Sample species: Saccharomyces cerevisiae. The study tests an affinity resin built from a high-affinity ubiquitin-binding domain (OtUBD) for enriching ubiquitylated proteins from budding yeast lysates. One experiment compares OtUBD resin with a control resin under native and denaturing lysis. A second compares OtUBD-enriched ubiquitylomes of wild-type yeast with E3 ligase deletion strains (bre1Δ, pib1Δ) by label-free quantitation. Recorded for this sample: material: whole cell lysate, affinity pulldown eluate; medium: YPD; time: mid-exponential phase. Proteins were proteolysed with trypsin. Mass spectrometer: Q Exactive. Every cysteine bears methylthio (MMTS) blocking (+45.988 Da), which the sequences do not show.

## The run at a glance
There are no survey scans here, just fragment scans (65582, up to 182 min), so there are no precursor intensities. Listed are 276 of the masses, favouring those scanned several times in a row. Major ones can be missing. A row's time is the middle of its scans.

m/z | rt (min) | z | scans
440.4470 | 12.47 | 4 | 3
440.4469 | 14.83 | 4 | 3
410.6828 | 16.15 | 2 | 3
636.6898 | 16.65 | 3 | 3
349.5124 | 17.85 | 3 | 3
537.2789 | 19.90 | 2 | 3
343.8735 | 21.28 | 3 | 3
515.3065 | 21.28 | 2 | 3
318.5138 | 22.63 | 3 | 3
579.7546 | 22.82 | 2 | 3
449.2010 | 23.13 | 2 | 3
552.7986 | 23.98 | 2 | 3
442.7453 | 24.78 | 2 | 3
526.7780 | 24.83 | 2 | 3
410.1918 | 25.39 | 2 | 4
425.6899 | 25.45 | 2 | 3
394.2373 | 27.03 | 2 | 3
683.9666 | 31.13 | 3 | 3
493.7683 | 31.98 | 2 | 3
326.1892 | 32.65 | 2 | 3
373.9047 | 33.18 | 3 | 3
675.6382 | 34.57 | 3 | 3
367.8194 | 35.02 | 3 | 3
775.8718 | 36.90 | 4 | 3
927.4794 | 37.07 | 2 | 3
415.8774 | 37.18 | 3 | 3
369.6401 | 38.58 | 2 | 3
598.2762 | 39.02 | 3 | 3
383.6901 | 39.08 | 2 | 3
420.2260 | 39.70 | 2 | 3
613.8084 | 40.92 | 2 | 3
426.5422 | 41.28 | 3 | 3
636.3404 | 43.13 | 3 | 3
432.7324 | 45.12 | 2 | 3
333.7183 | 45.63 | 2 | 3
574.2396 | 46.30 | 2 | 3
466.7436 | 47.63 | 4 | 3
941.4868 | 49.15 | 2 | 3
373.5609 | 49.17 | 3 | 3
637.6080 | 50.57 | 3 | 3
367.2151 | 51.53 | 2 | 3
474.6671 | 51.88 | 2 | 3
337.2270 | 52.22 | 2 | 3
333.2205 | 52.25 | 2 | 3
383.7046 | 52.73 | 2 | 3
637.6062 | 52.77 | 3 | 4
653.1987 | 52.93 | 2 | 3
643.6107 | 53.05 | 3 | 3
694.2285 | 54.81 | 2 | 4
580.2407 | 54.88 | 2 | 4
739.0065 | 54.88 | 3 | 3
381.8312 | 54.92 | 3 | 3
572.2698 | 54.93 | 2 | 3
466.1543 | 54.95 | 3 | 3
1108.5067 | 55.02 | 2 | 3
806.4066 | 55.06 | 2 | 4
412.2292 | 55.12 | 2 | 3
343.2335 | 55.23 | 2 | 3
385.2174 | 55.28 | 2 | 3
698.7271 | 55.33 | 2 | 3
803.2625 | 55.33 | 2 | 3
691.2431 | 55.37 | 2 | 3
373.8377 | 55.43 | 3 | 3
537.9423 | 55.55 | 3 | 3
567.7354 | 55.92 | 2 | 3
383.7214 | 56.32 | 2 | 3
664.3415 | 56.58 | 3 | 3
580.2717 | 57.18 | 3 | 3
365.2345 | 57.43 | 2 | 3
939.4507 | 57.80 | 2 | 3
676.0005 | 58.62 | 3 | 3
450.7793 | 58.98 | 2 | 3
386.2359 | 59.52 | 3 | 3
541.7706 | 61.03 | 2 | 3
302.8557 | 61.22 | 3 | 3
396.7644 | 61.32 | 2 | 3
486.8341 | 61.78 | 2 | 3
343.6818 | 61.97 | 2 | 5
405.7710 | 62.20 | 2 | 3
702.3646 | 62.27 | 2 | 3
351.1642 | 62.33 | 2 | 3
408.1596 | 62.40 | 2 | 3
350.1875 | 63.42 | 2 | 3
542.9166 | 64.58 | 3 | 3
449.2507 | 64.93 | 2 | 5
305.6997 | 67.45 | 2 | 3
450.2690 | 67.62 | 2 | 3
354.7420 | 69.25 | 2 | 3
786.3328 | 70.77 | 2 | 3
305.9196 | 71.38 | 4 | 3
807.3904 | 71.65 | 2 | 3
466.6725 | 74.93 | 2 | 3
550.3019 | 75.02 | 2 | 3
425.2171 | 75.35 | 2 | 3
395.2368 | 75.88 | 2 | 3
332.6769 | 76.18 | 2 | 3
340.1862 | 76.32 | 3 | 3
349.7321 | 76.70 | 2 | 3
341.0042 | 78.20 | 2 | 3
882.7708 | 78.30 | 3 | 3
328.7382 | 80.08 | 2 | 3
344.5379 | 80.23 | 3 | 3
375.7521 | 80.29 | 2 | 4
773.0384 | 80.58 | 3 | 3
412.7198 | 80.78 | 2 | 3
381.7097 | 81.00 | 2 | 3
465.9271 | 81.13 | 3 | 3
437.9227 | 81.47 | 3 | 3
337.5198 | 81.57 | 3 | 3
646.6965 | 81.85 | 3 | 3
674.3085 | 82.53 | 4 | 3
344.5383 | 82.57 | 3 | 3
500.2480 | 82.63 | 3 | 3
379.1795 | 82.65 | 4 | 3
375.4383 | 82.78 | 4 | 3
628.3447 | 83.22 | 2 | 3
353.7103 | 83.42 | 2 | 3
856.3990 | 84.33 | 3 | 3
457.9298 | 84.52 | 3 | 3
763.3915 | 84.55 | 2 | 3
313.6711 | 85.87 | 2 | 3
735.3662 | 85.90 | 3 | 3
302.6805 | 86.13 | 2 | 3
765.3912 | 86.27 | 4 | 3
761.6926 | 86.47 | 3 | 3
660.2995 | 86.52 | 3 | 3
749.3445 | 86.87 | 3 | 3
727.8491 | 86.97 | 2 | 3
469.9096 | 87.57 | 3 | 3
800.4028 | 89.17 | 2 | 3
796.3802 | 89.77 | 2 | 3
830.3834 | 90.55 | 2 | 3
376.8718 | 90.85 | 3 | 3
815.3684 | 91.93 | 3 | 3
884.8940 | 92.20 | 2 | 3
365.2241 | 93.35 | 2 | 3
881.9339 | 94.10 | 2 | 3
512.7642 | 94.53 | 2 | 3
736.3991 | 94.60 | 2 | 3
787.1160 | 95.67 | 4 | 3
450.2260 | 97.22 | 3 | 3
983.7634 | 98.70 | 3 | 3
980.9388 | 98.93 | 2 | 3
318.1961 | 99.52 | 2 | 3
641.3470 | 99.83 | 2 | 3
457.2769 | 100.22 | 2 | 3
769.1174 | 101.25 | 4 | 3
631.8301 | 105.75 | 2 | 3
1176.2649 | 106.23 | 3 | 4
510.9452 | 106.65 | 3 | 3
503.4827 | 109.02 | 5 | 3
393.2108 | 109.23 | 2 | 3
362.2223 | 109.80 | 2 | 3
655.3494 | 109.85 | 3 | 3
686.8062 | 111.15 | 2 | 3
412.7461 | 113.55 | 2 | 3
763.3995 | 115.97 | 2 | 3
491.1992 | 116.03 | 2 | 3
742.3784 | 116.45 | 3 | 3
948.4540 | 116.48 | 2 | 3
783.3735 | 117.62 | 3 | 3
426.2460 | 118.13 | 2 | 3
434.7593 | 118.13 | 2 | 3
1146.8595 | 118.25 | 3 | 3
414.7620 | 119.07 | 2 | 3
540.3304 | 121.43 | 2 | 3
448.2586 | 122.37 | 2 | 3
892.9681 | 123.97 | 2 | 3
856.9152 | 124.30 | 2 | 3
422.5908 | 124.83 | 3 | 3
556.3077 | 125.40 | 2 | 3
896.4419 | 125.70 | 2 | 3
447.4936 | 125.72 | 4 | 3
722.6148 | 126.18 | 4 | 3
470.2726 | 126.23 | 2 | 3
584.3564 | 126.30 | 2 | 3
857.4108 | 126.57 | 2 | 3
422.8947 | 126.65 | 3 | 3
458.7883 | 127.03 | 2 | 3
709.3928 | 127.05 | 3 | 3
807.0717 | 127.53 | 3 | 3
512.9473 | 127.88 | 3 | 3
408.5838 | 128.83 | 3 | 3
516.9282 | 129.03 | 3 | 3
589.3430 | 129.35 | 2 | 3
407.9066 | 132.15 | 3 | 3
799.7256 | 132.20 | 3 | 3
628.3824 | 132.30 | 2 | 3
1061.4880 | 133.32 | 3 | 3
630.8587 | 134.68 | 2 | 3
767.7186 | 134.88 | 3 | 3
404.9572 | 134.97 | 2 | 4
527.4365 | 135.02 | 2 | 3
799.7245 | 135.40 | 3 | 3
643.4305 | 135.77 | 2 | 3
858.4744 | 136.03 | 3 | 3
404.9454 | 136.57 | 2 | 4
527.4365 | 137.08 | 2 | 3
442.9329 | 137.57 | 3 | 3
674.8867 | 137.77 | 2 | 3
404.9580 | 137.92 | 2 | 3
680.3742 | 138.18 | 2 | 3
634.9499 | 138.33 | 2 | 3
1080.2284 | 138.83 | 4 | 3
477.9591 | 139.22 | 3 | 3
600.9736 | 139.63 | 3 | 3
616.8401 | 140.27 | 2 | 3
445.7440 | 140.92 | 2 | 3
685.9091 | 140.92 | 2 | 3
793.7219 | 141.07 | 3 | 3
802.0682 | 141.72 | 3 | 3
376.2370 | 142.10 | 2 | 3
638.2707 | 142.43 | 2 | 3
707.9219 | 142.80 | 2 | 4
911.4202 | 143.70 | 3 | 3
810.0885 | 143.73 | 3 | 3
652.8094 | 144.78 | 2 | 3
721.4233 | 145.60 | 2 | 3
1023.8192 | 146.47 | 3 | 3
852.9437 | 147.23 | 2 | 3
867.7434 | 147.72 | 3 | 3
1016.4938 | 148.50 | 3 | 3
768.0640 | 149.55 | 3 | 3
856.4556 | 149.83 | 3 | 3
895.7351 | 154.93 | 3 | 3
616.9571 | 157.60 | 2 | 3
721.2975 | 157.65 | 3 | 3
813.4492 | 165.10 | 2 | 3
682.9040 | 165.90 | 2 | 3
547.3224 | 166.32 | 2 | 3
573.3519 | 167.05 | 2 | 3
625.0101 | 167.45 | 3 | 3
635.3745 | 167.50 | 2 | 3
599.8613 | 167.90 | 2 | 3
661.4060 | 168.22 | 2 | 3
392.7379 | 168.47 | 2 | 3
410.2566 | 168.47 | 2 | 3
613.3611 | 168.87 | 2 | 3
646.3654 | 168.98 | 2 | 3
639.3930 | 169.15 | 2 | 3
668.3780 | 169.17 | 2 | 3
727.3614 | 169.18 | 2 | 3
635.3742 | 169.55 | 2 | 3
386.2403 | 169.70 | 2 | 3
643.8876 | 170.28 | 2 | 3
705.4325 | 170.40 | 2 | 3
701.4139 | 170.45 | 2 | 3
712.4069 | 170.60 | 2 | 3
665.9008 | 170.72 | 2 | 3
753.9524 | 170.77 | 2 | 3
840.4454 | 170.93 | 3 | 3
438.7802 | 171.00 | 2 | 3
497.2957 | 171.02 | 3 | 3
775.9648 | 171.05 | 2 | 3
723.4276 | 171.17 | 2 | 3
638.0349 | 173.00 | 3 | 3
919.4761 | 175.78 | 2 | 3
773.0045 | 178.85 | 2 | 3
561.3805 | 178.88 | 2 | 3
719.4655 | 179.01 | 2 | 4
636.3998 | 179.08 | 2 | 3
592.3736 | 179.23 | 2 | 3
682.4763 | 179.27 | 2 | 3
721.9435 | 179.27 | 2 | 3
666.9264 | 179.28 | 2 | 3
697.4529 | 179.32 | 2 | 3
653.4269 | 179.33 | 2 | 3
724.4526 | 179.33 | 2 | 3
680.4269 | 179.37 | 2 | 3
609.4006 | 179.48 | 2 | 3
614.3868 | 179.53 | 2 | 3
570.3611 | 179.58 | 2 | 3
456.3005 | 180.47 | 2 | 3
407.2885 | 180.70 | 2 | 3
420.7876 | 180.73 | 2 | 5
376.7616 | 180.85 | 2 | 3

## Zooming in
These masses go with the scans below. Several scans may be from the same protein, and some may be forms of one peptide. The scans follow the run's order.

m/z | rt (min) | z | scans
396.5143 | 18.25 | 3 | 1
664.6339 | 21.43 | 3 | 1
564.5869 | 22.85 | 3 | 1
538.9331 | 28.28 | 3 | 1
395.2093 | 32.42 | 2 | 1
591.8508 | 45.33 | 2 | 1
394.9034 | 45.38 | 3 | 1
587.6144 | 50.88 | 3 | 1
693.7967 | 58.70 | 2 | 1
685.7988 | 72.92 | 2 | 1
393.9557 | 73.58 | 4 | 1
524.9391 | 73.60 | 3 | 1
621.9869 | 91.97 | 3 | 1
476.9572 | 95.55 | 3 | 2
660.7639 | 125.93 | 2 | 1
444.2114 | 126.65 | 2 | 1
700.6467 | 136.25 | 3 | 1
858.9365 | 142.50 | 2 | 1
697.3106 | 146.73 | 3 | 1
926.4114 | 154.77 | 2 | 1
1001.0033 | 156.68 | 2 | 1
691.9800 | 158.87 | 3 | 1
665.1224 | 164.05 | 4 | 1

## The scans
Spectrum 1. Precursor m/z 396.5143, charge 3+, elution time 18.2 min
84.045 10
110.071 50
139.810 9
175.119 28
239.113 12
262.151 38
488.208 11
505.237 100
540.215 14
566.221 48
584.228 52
Possible identities: {"HTEDTVNESR": "very strong"}
Identified fragments: y4 at 505.237, b5 at 584.228, immonium H at 110.071, b5-H2O at 566.221, y2 at 262.151, y1 at 175.119, b2 at 239.113, y4-NH3 at 488.208, immonium E-H2O at 84.045

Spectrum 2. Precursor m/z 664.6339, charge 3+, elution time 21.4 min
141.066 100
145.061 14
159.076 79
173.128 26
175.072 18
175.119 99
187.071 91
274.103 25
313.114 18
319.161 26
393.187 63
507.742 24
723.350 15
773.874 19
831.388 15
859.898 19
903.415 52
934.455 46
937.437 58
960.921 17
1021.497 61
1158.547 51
Possible identities: {"ADSGDTSSIHSSANNTKGDK": "very strong"}
Identified fragments: b2 at 187.071, a2 at 159.076, y10 at 1021.497, y18++ at 903.415, y11 at 1158.547, y9 at 934.455, y3 at 319.161, b3 at 274.103, y15++ at 773.874, y17++ at 859.898, int. SS at 175.072, b4-H2O at 313.114, y19++ at 960.921, y16++ at 831.388, y14++ at 723.350, int. SG at 145.061

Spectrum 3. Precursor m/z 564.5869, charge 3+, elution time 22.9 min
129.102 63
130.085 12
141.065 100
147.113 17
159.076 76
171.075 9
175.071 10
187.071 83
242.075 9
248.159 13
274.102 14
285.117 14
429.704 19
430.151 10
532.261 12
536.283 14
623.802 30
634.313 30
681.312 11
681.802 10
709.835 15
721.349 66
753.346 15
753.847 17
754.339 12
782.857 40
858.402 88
Relative to scan 2, this peptide measures about 300.14 Da lighter. Recurring here: that scan's b2 and b3. Moved by the same mass, divided by the ion's charge: that scan's y9 to 634.313 (y6 here), y10 to 721.349 (y7 here), y11 to 858.402 (y8 here), y15++ to 623.802 (y12++ here), y16++ to 681.312 (y13++ here).
Possible identities: {"ADSGDTSSIHSSANNTK": "very strong"}
Identified fragments: y8 at 858.402, b2 at 187.071, a2 at 159.076, y7 at 721.349, y1-H2O at 129.102, y12++ at 623.802, y6 at 634.313, y8++ at 429.704, y15++ 13C at 753.847, y1 at 147.113, y14++ at 709.835, y15++ at 753.346, b3 at 274.102, y2 at 248.159, y1-NH3 at 130.085, y13++ at 681.312, int. SS at 175.071

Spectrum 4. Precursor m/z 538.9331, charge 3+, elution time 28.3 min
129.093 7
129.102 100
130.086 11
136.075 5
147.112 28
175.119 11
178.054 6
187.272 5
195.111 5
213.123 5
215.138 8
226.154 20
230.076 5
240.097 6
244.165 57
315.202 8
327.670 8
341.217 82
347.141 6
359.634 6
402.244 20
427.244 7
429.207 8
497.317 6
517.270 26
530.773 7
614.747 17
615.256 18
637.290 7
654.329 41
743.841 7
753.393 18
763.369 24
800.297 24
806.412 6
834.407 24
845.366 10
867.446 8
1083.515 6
Possible identities: {"KSSTQDTNVHDNLR": "very strong"}
Identified fragments: y5 at 654.329, y4 at 517.270, y3 at 402.244, y6 at 753.393, y1 at 175.119, b8-NH3 at 845.366, y7 at 867.446, y5++ at 327.670, y13++ at 743.841, y9 at 1083.515

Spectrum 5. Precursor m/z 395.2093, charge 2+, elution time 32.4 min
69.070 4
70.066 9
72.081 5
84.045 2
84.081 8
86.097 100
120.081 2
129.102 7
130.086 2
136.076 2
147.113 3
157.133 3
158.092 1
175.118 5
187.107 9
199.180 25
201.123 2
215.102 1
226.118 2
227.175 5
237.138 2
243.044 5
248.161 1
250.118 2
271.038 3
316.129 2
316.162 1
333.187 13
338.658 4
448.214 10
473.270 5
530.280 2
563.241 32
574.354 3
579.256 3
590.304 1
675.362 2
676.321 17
Possible identities: {"ILDDSAR": "very strong"}
Identified fragments: immonium L/I at 86.097, y5 at 563.241, a2 at 199.180, y6 at 676.321, y3 at 333.187, y4 at 448.214, y1 at 175.118, b2 at 227.175, y1-NH3 at 158.092, y3-NH3 at 316.162

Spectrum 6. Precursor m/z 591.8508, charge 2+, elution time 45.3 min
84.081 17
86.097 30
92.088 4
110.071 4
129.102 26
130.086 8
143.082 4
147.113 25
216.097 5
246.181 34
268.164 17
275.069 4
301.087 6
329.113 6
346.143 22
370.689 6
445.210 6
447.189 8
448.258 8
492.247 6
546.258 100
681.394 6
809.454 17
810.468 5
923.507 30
Possible identities: {"NTLRPVQNIK": "very strong"}
Identified fragments: immonium L/I at 86.097, b8 at 923.507, y1-H2O at 129.102, y1 at 147.113, immonium K-NH3 at 84.081, b7 at 809.454, y1-NH3 at 130.086, b6 at 681.394, b2 at 216.097

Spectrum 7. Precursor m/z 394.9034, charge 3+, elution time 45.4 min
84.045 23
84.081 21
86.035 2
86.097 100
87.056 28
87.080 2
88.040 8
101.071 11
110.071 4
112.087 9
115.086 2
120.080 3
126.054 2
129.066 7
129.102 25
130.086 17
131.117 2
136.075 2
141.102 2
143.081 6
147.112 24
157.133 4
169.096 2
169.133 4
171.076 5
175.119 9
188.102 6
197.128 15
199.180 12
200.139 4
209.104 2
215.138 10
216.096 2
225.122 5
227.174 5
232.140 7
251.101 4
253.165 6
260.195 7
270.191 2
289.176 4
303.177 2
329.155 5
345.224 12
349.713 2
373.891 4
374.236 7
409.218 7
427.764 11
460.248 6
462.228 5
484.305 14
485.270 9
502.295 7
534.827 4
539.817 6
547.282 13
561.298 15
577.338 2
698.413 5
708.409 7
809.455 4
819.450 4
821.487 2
Same neutral mass as scan 6, in a different charge state and at about the same time. The peaks in common include scan 6's b2, b7 and y1.
Possible identities: {"NTLRPVQNIK": "very strong"}
Identified fragments: immonium L/I at 86.097, a1 at 87.056, y1-H2O at 129.102, y1 at 147.112, immonium Q-NH3 at 84.045, immonium K-NH3 at 84.081, y1-NH3 at 130.086, int. PV at 197.128, y8++ at 484.305, y7++ at 427.764, immonium Q at 101.071, int. TL at 215.138, immonium R-NH3 at 112.087, y4-NH3 at 485.270, y3 at 374.236, y4 at 502.295, y2 at 260.195, a2 at 188.102, y6 at 698.413, int. PV-CO at 169.133, y9++ at 534.827, b7 at 809.455, int. LR at 270.191, y6++ at 349.713, b2 at 216.096

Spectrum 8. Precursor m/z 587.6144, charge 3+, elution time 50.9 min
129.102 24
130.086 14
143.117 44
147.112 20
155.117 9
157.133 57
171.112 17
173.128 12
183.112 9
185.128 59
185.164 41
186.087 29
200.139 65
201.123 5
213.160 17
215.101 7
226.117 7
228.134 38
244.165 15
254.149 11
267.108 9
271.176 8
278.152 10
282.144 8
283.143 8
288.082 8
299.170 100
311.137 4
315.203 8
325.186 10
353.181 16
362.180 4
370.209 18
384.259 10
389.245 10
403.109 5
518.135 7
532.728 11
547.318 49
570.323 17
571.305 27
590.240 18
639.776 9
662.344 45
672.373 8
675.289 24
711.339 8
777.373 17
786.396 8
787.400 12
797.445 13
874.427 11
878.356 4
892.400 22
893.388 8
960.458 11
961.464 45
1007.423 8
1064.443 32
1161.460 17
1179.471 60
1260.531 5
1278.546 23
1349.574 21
Possible identities: {"IANIAVDGDDDN[Deamidated]GTNKK": "very strong"}
Identified fragments: b3 at 299.170, int. NI-CO at 200.139, y11 at 1179.471, b2 at 185.128, a2 at 157.133, y5 at 547.318, y6 at 662.344, int. AV-CO at 143.117, int. NI at 228.134, y10 at 1064.443, int. AN at 186.087, y1-H2O at 129.102, y13++ at 675.289, y12 at 1278.546, y8 at 892.400, y13 at 1349.574, y1 at 147.112, int. ANIA at 370.209, y11++ at 590.240, int. AV at 171.112, y11-H2O at 1161.460, y7 at 777.373, y1-NH3 at 130.086, y10++ at 532.728, y3 at 389.245, y12++ at 639.776, b3-NH3 at 282.144, int. DGD at 288.082, y9 at 1007.423, a3 at 271.176, int. VD at 215.101, y12-H2O at 1260.531, int. DGDD at 403.109

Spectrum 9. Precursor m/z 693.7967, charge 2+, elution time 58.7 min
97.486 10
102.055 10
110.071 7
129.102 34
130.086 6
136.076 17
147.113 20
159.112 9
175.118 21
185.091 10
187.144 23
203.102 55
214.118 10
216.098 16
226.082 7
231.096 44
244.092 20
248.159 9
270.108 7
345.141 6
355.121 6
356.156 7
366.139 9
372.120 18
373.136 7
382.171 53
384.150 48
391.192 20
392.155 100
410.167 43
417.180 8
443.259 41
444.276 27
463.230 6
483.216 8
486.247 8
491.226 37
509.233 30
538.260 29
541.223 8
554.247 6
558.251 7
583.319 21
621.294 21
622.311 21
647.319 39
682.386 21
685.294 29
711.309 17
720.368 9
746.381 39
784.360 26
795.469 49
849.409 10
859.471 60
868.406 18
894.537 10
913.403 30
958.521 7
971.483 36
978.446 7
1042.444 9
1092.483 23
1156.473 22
Possible identities: {"TENEEVM[Oxidation]FTDR": "very strong"}
Identified fragments: a2 at 203.102, b2 at 231.096, y7 at 913.403, y5 at 685.294, y4 at 538.260, y6 at 784.360, y9-CH4SO at 1092.483, y9 at 1156.473, y5-CH4SO at 621.294, y1 at 175.118, y3 at 391.192, y7-CH4SO at 849.409, immonium E at 102.055, y8 at 1042.444, y6-CH4SO at 720.368, y8-CH4SO at 978.446, int. ENE at 373.136, int. ENE-H2O at 355.121, b3 at 345.141

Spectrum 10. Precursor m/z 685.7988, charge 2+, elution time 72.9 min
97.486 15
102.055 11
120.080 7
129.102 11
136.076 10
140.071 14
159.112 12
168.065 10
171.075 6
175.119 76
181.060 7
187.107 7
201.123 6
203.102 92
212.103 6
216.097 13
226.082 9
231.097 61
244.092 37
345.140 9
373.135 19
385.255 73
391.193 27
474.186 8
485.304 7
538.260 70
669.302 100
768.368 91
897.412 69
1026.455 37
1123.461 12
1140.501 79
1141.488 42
Compared with scan 9, this peptide measures about 16.00 Da lighter. Shared peaks include scan 9's b2, b3, y1, y3 and y4. Shifted by that mass: scan 9's y5 to 669.302, y6 to 768.368, y7 to 897.412, y8 to 1026.455, y9 to 1140.501.
Possible identities: {"TENEEVMFTDR": "very strong"}
Identified fragments: y5 at 669.302, a2 at 203.102, y6 at 768.368, y9 at 1140.501, y1 at 175.119, y4 at 538.260, y7 at 897.412, b2 at 231.097, y8 at 1026.455, int. EN at 244.092, y3 at 391.193, int. ENE at 373.135, int. EN-CO at 216.097, y9-NH3 at 1123.461, immonium E at 102.055, int. EN-H2O at 226.082, b3 at 345.140, b4 at 474.186, immonium F at 120.080

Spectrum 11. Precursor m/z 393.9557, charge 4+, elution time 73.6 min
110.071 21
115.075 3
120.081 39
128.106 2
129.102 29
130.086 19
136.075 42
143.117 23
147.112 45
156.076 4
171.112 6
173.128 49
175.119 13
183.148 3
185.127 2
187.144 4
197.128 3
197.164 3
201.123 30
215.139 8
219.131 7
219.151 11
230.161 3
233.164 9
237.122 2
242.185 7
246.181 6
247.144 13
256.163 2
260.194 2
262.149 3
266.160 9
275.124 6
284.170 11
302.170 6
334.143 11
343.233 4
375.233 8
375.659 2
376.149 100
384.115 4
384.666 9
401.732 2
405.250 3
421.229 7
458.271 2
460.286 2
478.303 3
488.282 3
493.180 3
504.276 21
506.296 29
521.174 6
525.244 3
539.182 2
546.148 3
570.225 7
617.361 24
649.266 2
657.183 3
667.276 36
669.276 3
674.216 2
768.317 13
Possible identities: {"KLTYVSLTPCHHK": "very strong"}
Identified fragments: y6-NH3++ at 376.149, int. SL-CO at 173.128, y1 at 147.112, immonium Y at 136.075, y5 at 667.276, int. SL at 201.123, b4 at 506.296, y1-H2O at 129.102, immonium H at 110.071, y1-NH3 at 130.086, y6 at 768.317, y2 at 284.170, y5++ at 334.143, y2-H2O at 266.160, y6++ at 384.666, int. LT at 215.139, y3 at 421.229, b2 at 242.185, y4 at 570.225, int. HH at 275.124, int. SLT at 302.170, int. PCHH at 521.174, int. LT-CO at 187.144, int. PCH at 384.115, b3 at 343.233, a4 at 478.303, b4-H2O at 488.282, int. LT-H2O at 197.128, y6-H2O++ at 375.659

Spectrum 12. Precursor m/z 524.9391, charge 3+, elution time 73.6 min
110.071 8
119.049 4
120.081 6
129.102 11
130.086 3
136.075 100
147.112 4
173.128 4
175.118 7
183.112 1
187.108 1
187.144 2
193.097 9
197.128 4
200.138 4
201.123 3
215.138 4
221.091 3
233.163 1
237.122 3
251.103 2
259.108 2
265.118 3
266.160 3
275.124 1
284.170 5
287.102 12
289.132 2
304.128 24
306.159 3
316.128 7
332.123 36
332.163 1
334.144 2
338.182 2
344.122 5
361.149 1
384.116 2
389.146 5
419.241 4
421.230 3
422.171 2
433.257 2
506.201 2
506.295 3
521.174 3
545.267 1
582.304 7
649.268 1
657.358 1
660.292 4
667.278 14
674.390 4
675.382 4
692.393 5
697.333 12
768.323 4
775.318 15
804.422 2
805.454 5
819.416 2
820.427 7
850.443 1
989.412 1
The same neutral mass as scan 11, in a different charge state and at about the same time. Shared peaks include that scan's b4, y1, y2, y3, y5, y5++ and y6.
Possible identities: {"KLTYVSLTPCHHK": "very strong"}
Identified fragments: immonium Y at 136.075, y5 at 667.278, y1-H2O at 129.102, immonium H at 110.071, b6 at 692.393, y2 at 284.170, y6 at 768.323, b6-H2O at 674.390, y1 at 147.112, y2-H2O at 266.160, int. PCHH at 521.174, y1-NH3 at 130.086, y3 at 421.230, b4 at 506.295, int. PCH at 384.116, y5++ at 334.144

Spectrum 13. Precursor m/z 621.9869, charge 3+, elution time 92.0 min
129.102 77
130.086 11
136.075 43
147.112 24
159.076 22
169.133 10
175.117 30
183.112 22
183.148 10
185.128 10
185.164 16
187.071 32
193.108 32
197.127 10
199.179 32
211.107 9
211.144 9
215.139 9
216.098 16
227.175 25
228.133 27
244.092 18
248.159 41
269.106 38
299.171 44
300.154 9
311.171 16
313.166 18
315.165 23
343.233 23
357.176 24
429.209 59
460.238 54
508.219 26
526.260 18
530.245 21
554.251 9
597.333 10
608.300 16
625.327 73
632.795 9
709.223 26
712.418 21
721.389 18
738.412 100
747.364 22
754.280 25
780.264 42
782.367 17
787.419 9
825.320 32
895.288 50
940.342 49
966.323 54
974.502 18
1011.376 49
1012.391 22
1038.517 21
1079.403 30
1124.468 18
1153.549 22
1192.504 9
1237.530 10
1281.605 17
Possible identities: {"LNELIQDYKDENLTR": "strong"}
Identified fragments: immonium Y at 136.075, y1 at 175.117, b2 at 228.133, b3 at 357.176, y9 at 1153.549, y6 at 747.364, y8 at 1038.517, y10 at 1281.605, b10-NH3++ at 608.300, y10-NH3++ at 632.795, b2-NH3 at 211.107

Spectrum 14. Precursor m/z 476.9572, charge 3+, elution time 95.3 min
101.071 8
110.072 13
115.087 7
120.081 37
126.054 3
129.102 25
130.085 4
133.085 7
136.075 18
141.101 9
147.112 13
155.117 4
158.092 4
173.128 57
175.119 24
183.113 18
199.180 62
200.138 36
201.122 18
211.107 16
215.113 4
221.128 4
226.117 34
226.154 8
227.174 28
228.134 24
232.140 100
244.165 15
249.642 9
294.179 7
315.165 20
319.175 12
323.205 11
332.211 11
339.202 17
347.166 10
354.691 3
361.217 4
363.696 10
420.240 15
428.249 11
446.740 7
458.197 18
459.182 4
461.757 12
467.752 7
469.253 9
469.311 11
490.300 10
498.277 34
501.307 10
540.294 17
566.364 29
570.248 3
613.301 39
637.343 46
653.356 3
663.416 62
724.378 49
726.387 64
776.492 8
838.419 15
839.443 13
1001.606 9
Possible identities: {"SLNLPQLPPPKPK": "very strong"}
Identified fragments: y6 at 663.416, a2 at 173.128, y5 at 566.364, y1-H2O at 129.102, b3 at 315.165, b2-H2O at 183.113, b2 at 201.122, int. LPQ at 339.202, y2 at 244.165, y1 at 147.112, int. PPK at 323.205, y4 at 469.311, y6++ at 332.211, b4 at 428.249, y9++ at 501.307, y9 at 1001.606, y2-H2O at 226.154, immonium Q at 101.071, y7 at 776.492, y1-NH3 at 130.085, b6 at 653.356

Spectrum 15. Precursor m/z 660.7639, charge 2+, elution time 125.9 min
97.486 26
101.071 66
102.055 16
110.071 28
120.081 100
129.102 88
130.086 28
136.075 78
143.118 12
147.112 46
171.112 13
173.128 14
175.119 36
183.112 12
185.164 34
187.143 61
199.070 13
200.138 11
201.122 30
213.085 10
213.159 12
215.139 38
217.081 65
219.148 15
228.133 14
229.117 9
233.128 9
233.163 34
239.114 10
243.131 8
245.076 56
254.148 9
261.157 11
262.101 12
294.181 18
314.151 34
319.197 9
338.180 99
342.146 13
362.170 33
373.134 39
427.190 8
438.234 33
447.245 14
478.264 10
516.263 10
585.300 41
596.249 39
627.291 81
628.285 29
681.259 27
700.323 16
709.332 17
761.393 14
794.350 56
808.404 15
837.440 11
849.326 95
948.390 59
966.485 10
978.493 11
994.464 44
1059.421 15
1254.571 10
Possible identities: {"DEQVCDFGSFK": "very strong"}
Identified fragments: immonium F at 120.081, y7 at 849.326, y1-H2O at 129.102, immonium Q at 101.071, a2 at 217.081, y8 at 948.390, b2 at 245.076, y1 at 147.112, y5 at 585.300, b3 at 373.134, y4 at 438.234, y1-NH3 at 130.086, y2 at 294.181, immonium E at 102.055, y6 at 700.323, y9-NH3 at 1059.421
Probably co-isolated: M[Oxidation]TAEKPDPTLAVICGAATK, charge 3, m/z 660.33; its peaks: y3 at 319.197, y6 at 596.249, y7 at 709.332, y8 at 808.404

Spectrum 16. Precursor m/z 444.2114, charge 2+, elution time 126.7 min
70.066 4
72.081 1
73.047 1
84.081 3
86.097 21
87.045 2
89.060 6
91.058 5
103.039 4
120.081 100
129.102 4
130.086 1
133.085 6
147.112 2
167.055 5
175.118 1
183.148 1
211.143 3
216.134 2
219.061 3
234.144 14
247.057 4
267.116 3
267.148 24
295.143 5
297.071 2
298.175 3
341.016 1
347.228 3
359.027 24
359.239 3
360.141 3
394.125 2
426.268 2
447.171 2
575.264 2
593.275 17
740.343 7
Possible identities: {"FFCPLSK": "very strong"}
Identified fragments: immonium F at 120.081, a2 at 267.148, immonium L/I at 86.097, y5 at 593.275, y2 at 234.144, y6 at 740.343, b2 at 295.143, int. CP at 247.057, y1-H2O at 129.102, immonium P at 70.066, int. CP-CO at 219.061, int. PLS at 298.175, int. CPL at 360.141, int. PL at 211.143, immonium K-NH3 at 84.081, y3 at 347.228, y1 at 147.112, int. CPLS at 447.171, y5-H2O at 575.264, y4-H2O at 426.268, y2-H2O at 216.134, int. FC at 297.071, int. FCP at 394.125, int. PL-CO at 183.148, y1-NH3 at 130.086

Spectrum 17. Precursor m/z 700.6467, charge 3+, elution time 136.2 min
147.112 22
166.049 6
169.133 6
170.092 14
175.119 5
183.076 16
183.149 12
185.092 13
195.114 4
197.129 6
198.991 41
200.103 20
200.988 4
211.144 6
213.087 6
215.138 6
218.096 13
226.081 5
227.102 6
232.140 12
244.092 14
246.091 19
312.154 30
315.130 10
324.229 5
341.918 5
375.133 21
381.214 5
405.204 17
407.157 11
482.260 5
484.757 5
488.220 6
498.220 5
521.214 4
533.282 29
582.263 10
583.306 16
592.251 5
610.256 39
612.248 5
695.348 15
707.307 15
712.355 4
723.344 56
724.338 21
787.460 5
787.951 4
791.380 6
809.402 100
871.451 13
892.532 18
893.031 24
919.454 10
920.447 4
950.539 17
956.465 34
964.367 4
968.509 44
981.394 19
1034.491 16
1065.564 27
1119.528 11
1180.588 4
Possible identities: {"NMELSYNEYFPETTSFK": "very strong"}
Identified fragments: y7 at 809.402, y8 at 956.465, y1 at 147.112, b3 at 375.133, b8 at 981.394, b2 at 246.091, y7++ at 405.204, y5 at 583.306, a2 at 218.096, int. YNE at 407.157, y9 at 1119.528, y7-H2O at 791.380, b4 at 488.220, y3 at 381.214, y4 at 482.260, y6 at 712.355, b8-NH3 at 964.367
Probably co-isolated: GAADSHAIPVDPPSYFDVLK, charge 3, m/z 700.35; its peaks: b3 at 200.103, b4 at 315.130, b7 at 610.256, b8 at 723.344, y7 at 871.451, y8 at 968.509, b11 at 1034.491, y9 at 1065.564, y10 at 1180.588

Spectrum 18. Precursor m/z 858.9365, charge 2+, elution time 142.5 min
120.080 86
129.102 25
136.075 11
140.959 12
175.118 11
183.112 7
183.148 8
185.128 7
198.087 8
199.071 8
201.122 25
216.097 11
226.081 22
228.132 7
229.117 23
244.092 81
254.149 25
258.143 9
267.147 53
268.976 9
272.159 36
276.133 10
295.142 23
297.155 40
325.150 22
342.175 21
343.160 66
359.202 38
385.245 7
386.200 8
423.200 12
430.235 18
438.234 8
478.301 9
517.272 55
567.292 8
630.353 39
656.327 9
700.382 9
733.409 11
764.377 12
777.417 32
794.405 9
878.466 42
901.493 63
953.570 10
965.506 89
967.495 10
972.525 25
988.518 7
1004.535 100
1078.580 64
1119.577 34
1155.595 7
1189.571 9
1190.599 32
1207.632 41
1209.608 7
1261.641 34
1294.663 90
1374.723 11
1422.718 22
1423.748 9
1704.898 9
Possible identities: {"FFQSELSTFISAPSR": "very strong"}
Identified fragments: y12 at 1294.663, y9 at 965.506, immonium F at 120.080, int. SAPS at 343.160, y10 at 1078.580, y5 at 517.272, a2 at 267.147, y8 at 878.466, y11 at 1207.632, y6 at 630.353, y3 at 359.202, int. ISA at 272.159, y7 at 777.417, y11-NH3 at 1190.599, int. LS at 201.122, int. ISA-H2O at 254.149, b2 at 295.142, y13 at 1422.718, y3-NH3 at 342.175, y4 at 430.235, b3 at 423.200, int. QS at 216.097, y1 at 175.118, int. FQ at 276.133, int. QS-H2O at 198.087, int. LS-H2O at 183.112

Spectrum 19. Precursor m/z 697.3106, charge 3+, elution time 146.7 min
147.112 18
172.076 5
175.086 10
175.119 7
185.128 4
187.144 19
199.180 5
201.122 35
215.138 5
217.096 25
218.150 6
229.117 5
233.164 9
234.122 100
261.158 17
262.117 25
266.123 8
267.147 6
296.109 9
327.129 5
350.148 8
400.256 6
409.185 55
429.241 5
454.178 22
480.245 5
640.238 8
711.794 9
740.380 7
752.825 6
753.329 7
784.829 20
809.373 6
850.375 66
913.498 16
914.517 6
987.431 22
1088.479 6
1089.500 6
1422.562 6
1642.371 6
Possible identities: {"NFFLFDM[Oxidation]ATHPIADASCK": "very strong"}
Identified fragments: a2 at 234.122, y8 at 850.375, b3 at 409.185, b2 at 262.117, y9 at 987.431, y4 at 454.178, y14++ at 784.829, y1 at 147.112, int. FL at 261.158, y2 at 296.109, int. FL-CO at 233.164, y6 at 640.238, y7 at 753.329, y14-CH4SO++ at 752.825, y10 at 1088.479, int. IA at 185.128

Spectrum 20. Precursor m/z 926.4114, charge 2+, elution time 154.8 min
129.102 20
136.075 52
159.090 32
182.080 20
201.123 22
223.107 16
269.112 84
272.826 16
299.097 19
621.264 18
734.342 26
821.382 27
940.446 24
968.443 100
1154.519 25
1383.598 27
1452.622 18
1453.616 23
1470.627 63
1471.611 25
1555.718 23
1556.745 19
Possible identities: {"DREGYLSFWNDSISY": "very strong"}
Identified fragments: b8 at 968.443, y2 at 269.112, b12 at 1470.627, immonium Y at 136.075, immonium W at 159.090, b11 at 1383.598, b7 at 821.382, b6 at 734.342, b9 at 1154.519, a8 at 940.446, b12-NH3 at 1453.616, int. LS at 201.123, y1 at 182.080, b12-H2O at 1452.622, b5 at 621.264

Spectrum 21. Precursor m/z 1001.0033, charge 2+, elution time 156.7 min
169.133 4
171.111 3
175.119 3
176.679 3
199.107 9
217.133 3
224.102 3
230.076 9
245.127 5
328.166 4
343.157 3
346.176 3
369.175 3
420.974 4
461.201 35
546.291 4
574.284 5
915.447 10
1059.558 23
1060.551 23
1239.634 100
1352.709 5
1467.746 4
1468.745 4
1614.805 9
Possible identities: {"TSPTFDIPNISYIEFTR": "strong"}
Identified fragments: y10 at 1239.634, int. PTFD at 461.201, y7 at 915.447, int. PT at 199.107, y13 at 1614.805, int. PTFDI at 574.284, y11 at 1352.709, y12 13C at 1468.745, int. PTF-H2O at 328.166, y12 at 1467.746, y1 at 175.119, int. PT-CO at 171.111, int. PTF at 346.176, b4-H2O at 369.175

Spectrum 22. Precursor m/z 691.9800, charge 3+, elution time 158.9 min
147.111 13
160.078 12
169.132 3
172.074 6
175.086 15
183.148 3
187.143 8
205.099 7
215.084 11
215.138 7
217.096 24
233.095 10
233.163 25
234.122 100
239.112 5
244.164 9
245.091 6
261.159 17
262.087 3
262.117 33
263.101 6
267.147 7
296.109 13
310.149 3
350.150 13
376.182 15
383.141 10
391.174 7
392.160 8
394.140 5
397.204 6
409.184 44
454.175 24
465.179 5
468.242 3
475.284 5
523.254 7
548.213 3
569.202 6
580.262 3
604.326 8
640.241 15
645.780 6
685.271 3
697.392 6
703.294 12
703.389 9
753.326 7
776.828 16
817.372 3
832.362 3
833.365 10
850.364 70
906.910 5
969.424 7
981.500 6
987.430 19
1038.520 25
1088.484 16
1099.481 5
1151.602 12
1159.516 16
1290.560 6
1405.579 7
Against scan 19, this peptide measures about 15.99 Da lighter. Shared peaks include that scan's y1, y2, y4, y6, y7, y8, y9 and y10. Shifted by that mass, divided by the ion's charge: that scan's y14++ to 776.828.
Possible identities: {"NFFLFDMATHPIADASCK": "very strong"}
Identified fragments: a2 at 234.122, y8 at 850.364, b3 at 409.184, b2 at 262.117, int. FL-CO at 233.163, y4 at 454.175, y9 at 987.430, int. FL at 261.159, y10 at 1088.484, y14++ at 776.828, y11 at 1159.516, int. LFD at 376.182, y6 at 640.241, y1 at 147.111, y2 at 296.109, y13++ at 703.294, y3 at 383.141, y15++ at 833.365, b3-NH3 at 392.160, b8-NH3 at 969.424, int. FLFD at 523.254, y13 at 1405.579, y7 at 753.326, b3-H2O at 391.174, int. FD at 263.101, y12 at 1290.560, y5 at 569.202, y12++ at 645.780, int. PIAD at 397.204, b2-NH3 at 245.091, int. FDM at 394.140, int. TH at 239.112, int. FDMA at 465.179, y16++ at 906.910, int. PIADA at 468.242, y8-H2O at 832.362, int. ATH at 310.149, y11++ at 580.262

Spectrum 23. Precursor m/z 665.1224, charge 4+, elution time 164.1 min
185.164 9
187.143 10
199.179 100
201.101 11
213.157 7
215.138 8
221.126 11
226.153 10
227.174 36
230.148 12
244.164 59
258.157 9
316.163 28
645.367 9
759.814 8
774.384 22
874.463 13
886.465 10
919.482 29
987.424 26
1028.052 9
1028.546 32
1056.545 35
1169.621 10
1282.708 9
Possible identities: {"LLFTKPNADVYLLIHNLAETFPK": "strong"}
Identified fragments: a2 at 199.179, y2 at 244.164, b2 at 227.174, y9 at 1056.545, y8 at 919.482, int. TK at 230.148, y10 at 1169.621, y2-H2O at 226.153, y18++ at 1028.052, y11 at 1282.708

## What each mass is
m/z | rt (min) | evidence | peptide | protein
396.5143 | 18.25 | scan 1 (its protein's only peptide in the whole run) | HTEDTVNESR | SRB5 (rests on one peptide)
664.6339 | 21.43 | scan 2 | ADSGDTSSIHSSANNTKGDK | VPS74
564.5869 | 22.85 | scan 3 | ADSGDTSSIHSSANNTK | VPS74
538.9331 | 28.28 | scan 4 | KSSTQDTNVHDNLR | HEL2
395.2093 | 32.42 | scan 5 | ILDDSAR | VPS74
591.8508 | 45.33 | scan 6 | NTLRPVQNIK | HEL2
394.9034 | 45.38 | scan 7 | NTLRPVQNIK | HEL2
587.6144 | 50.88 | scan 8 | IANIAVDGDDDN[Deamidated]GTNKK | VPS74
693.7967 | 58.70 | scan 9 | TENEEVM[Oxidation]FTDR | HEL2
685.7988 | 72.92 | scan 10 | TENEEVMFTDR | HEL2
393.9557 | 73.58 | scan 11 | KLTYVSLTPCHHK | HEL2
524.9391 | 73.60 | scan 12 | KLTYVSLTPCHHK | HEL2
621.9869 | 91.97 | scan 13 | LNELIQDYKDENLTR | CRM2
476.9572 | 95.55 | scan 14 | SLNLPQLPPPKPK | HEL2
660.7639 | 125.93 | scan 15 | DEQVCDFGSFK | HEL2
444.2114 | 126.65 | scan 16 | FFCPLSK | HEL2
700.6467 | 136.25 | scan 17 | NMELSYNEYFPETTSFK | VPS74
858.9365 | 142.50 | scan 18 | FFQSELSTFISAPSR | HEL2
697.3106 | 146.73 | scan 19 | NFFLFDM[Oxidation]ATHPIADASCK | VPS74
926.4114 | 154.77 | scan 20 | DREGYLSFWNDSISY | VPS74
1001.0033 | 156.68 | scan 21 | TSPTFDIPNISYIEFTR | CRM2
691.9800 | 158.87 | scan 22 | NFFLFDMATHPIADASCK | VPS74
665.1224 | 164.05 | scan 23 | LLFTKPNADVYLLIHNLAETFPK | HEL2

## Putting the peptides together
- Scans 2, 3, 5, 8, 17, 19, 20 and 22: 7 peptides of Vacuolar protein sorting-associated protein 74 (VPS74, Q06385). These scans cover residues 12-48, 80-94, 112-118, 200-217 and 232-248 of its 345 residues.
- Scans 4, 6, 7, 9, 10, 11, 12, 14, 15, 16, 18 and 23: 9 peptides of E3 ubiquitin-protein ligase HEL2 (HEL2, Q05580). These scans cover residues 70-82, 105-115, 152-169, 317-331, 412-434, 518-527, 570-582 and 602-615 of its 639 residues.
- Scans 13 and 21: 2 peptides of Homeostatic regulator of DAG (CRM2, Q12275). These scans cover residues 17-31 and 320-336 of its 1648 residues.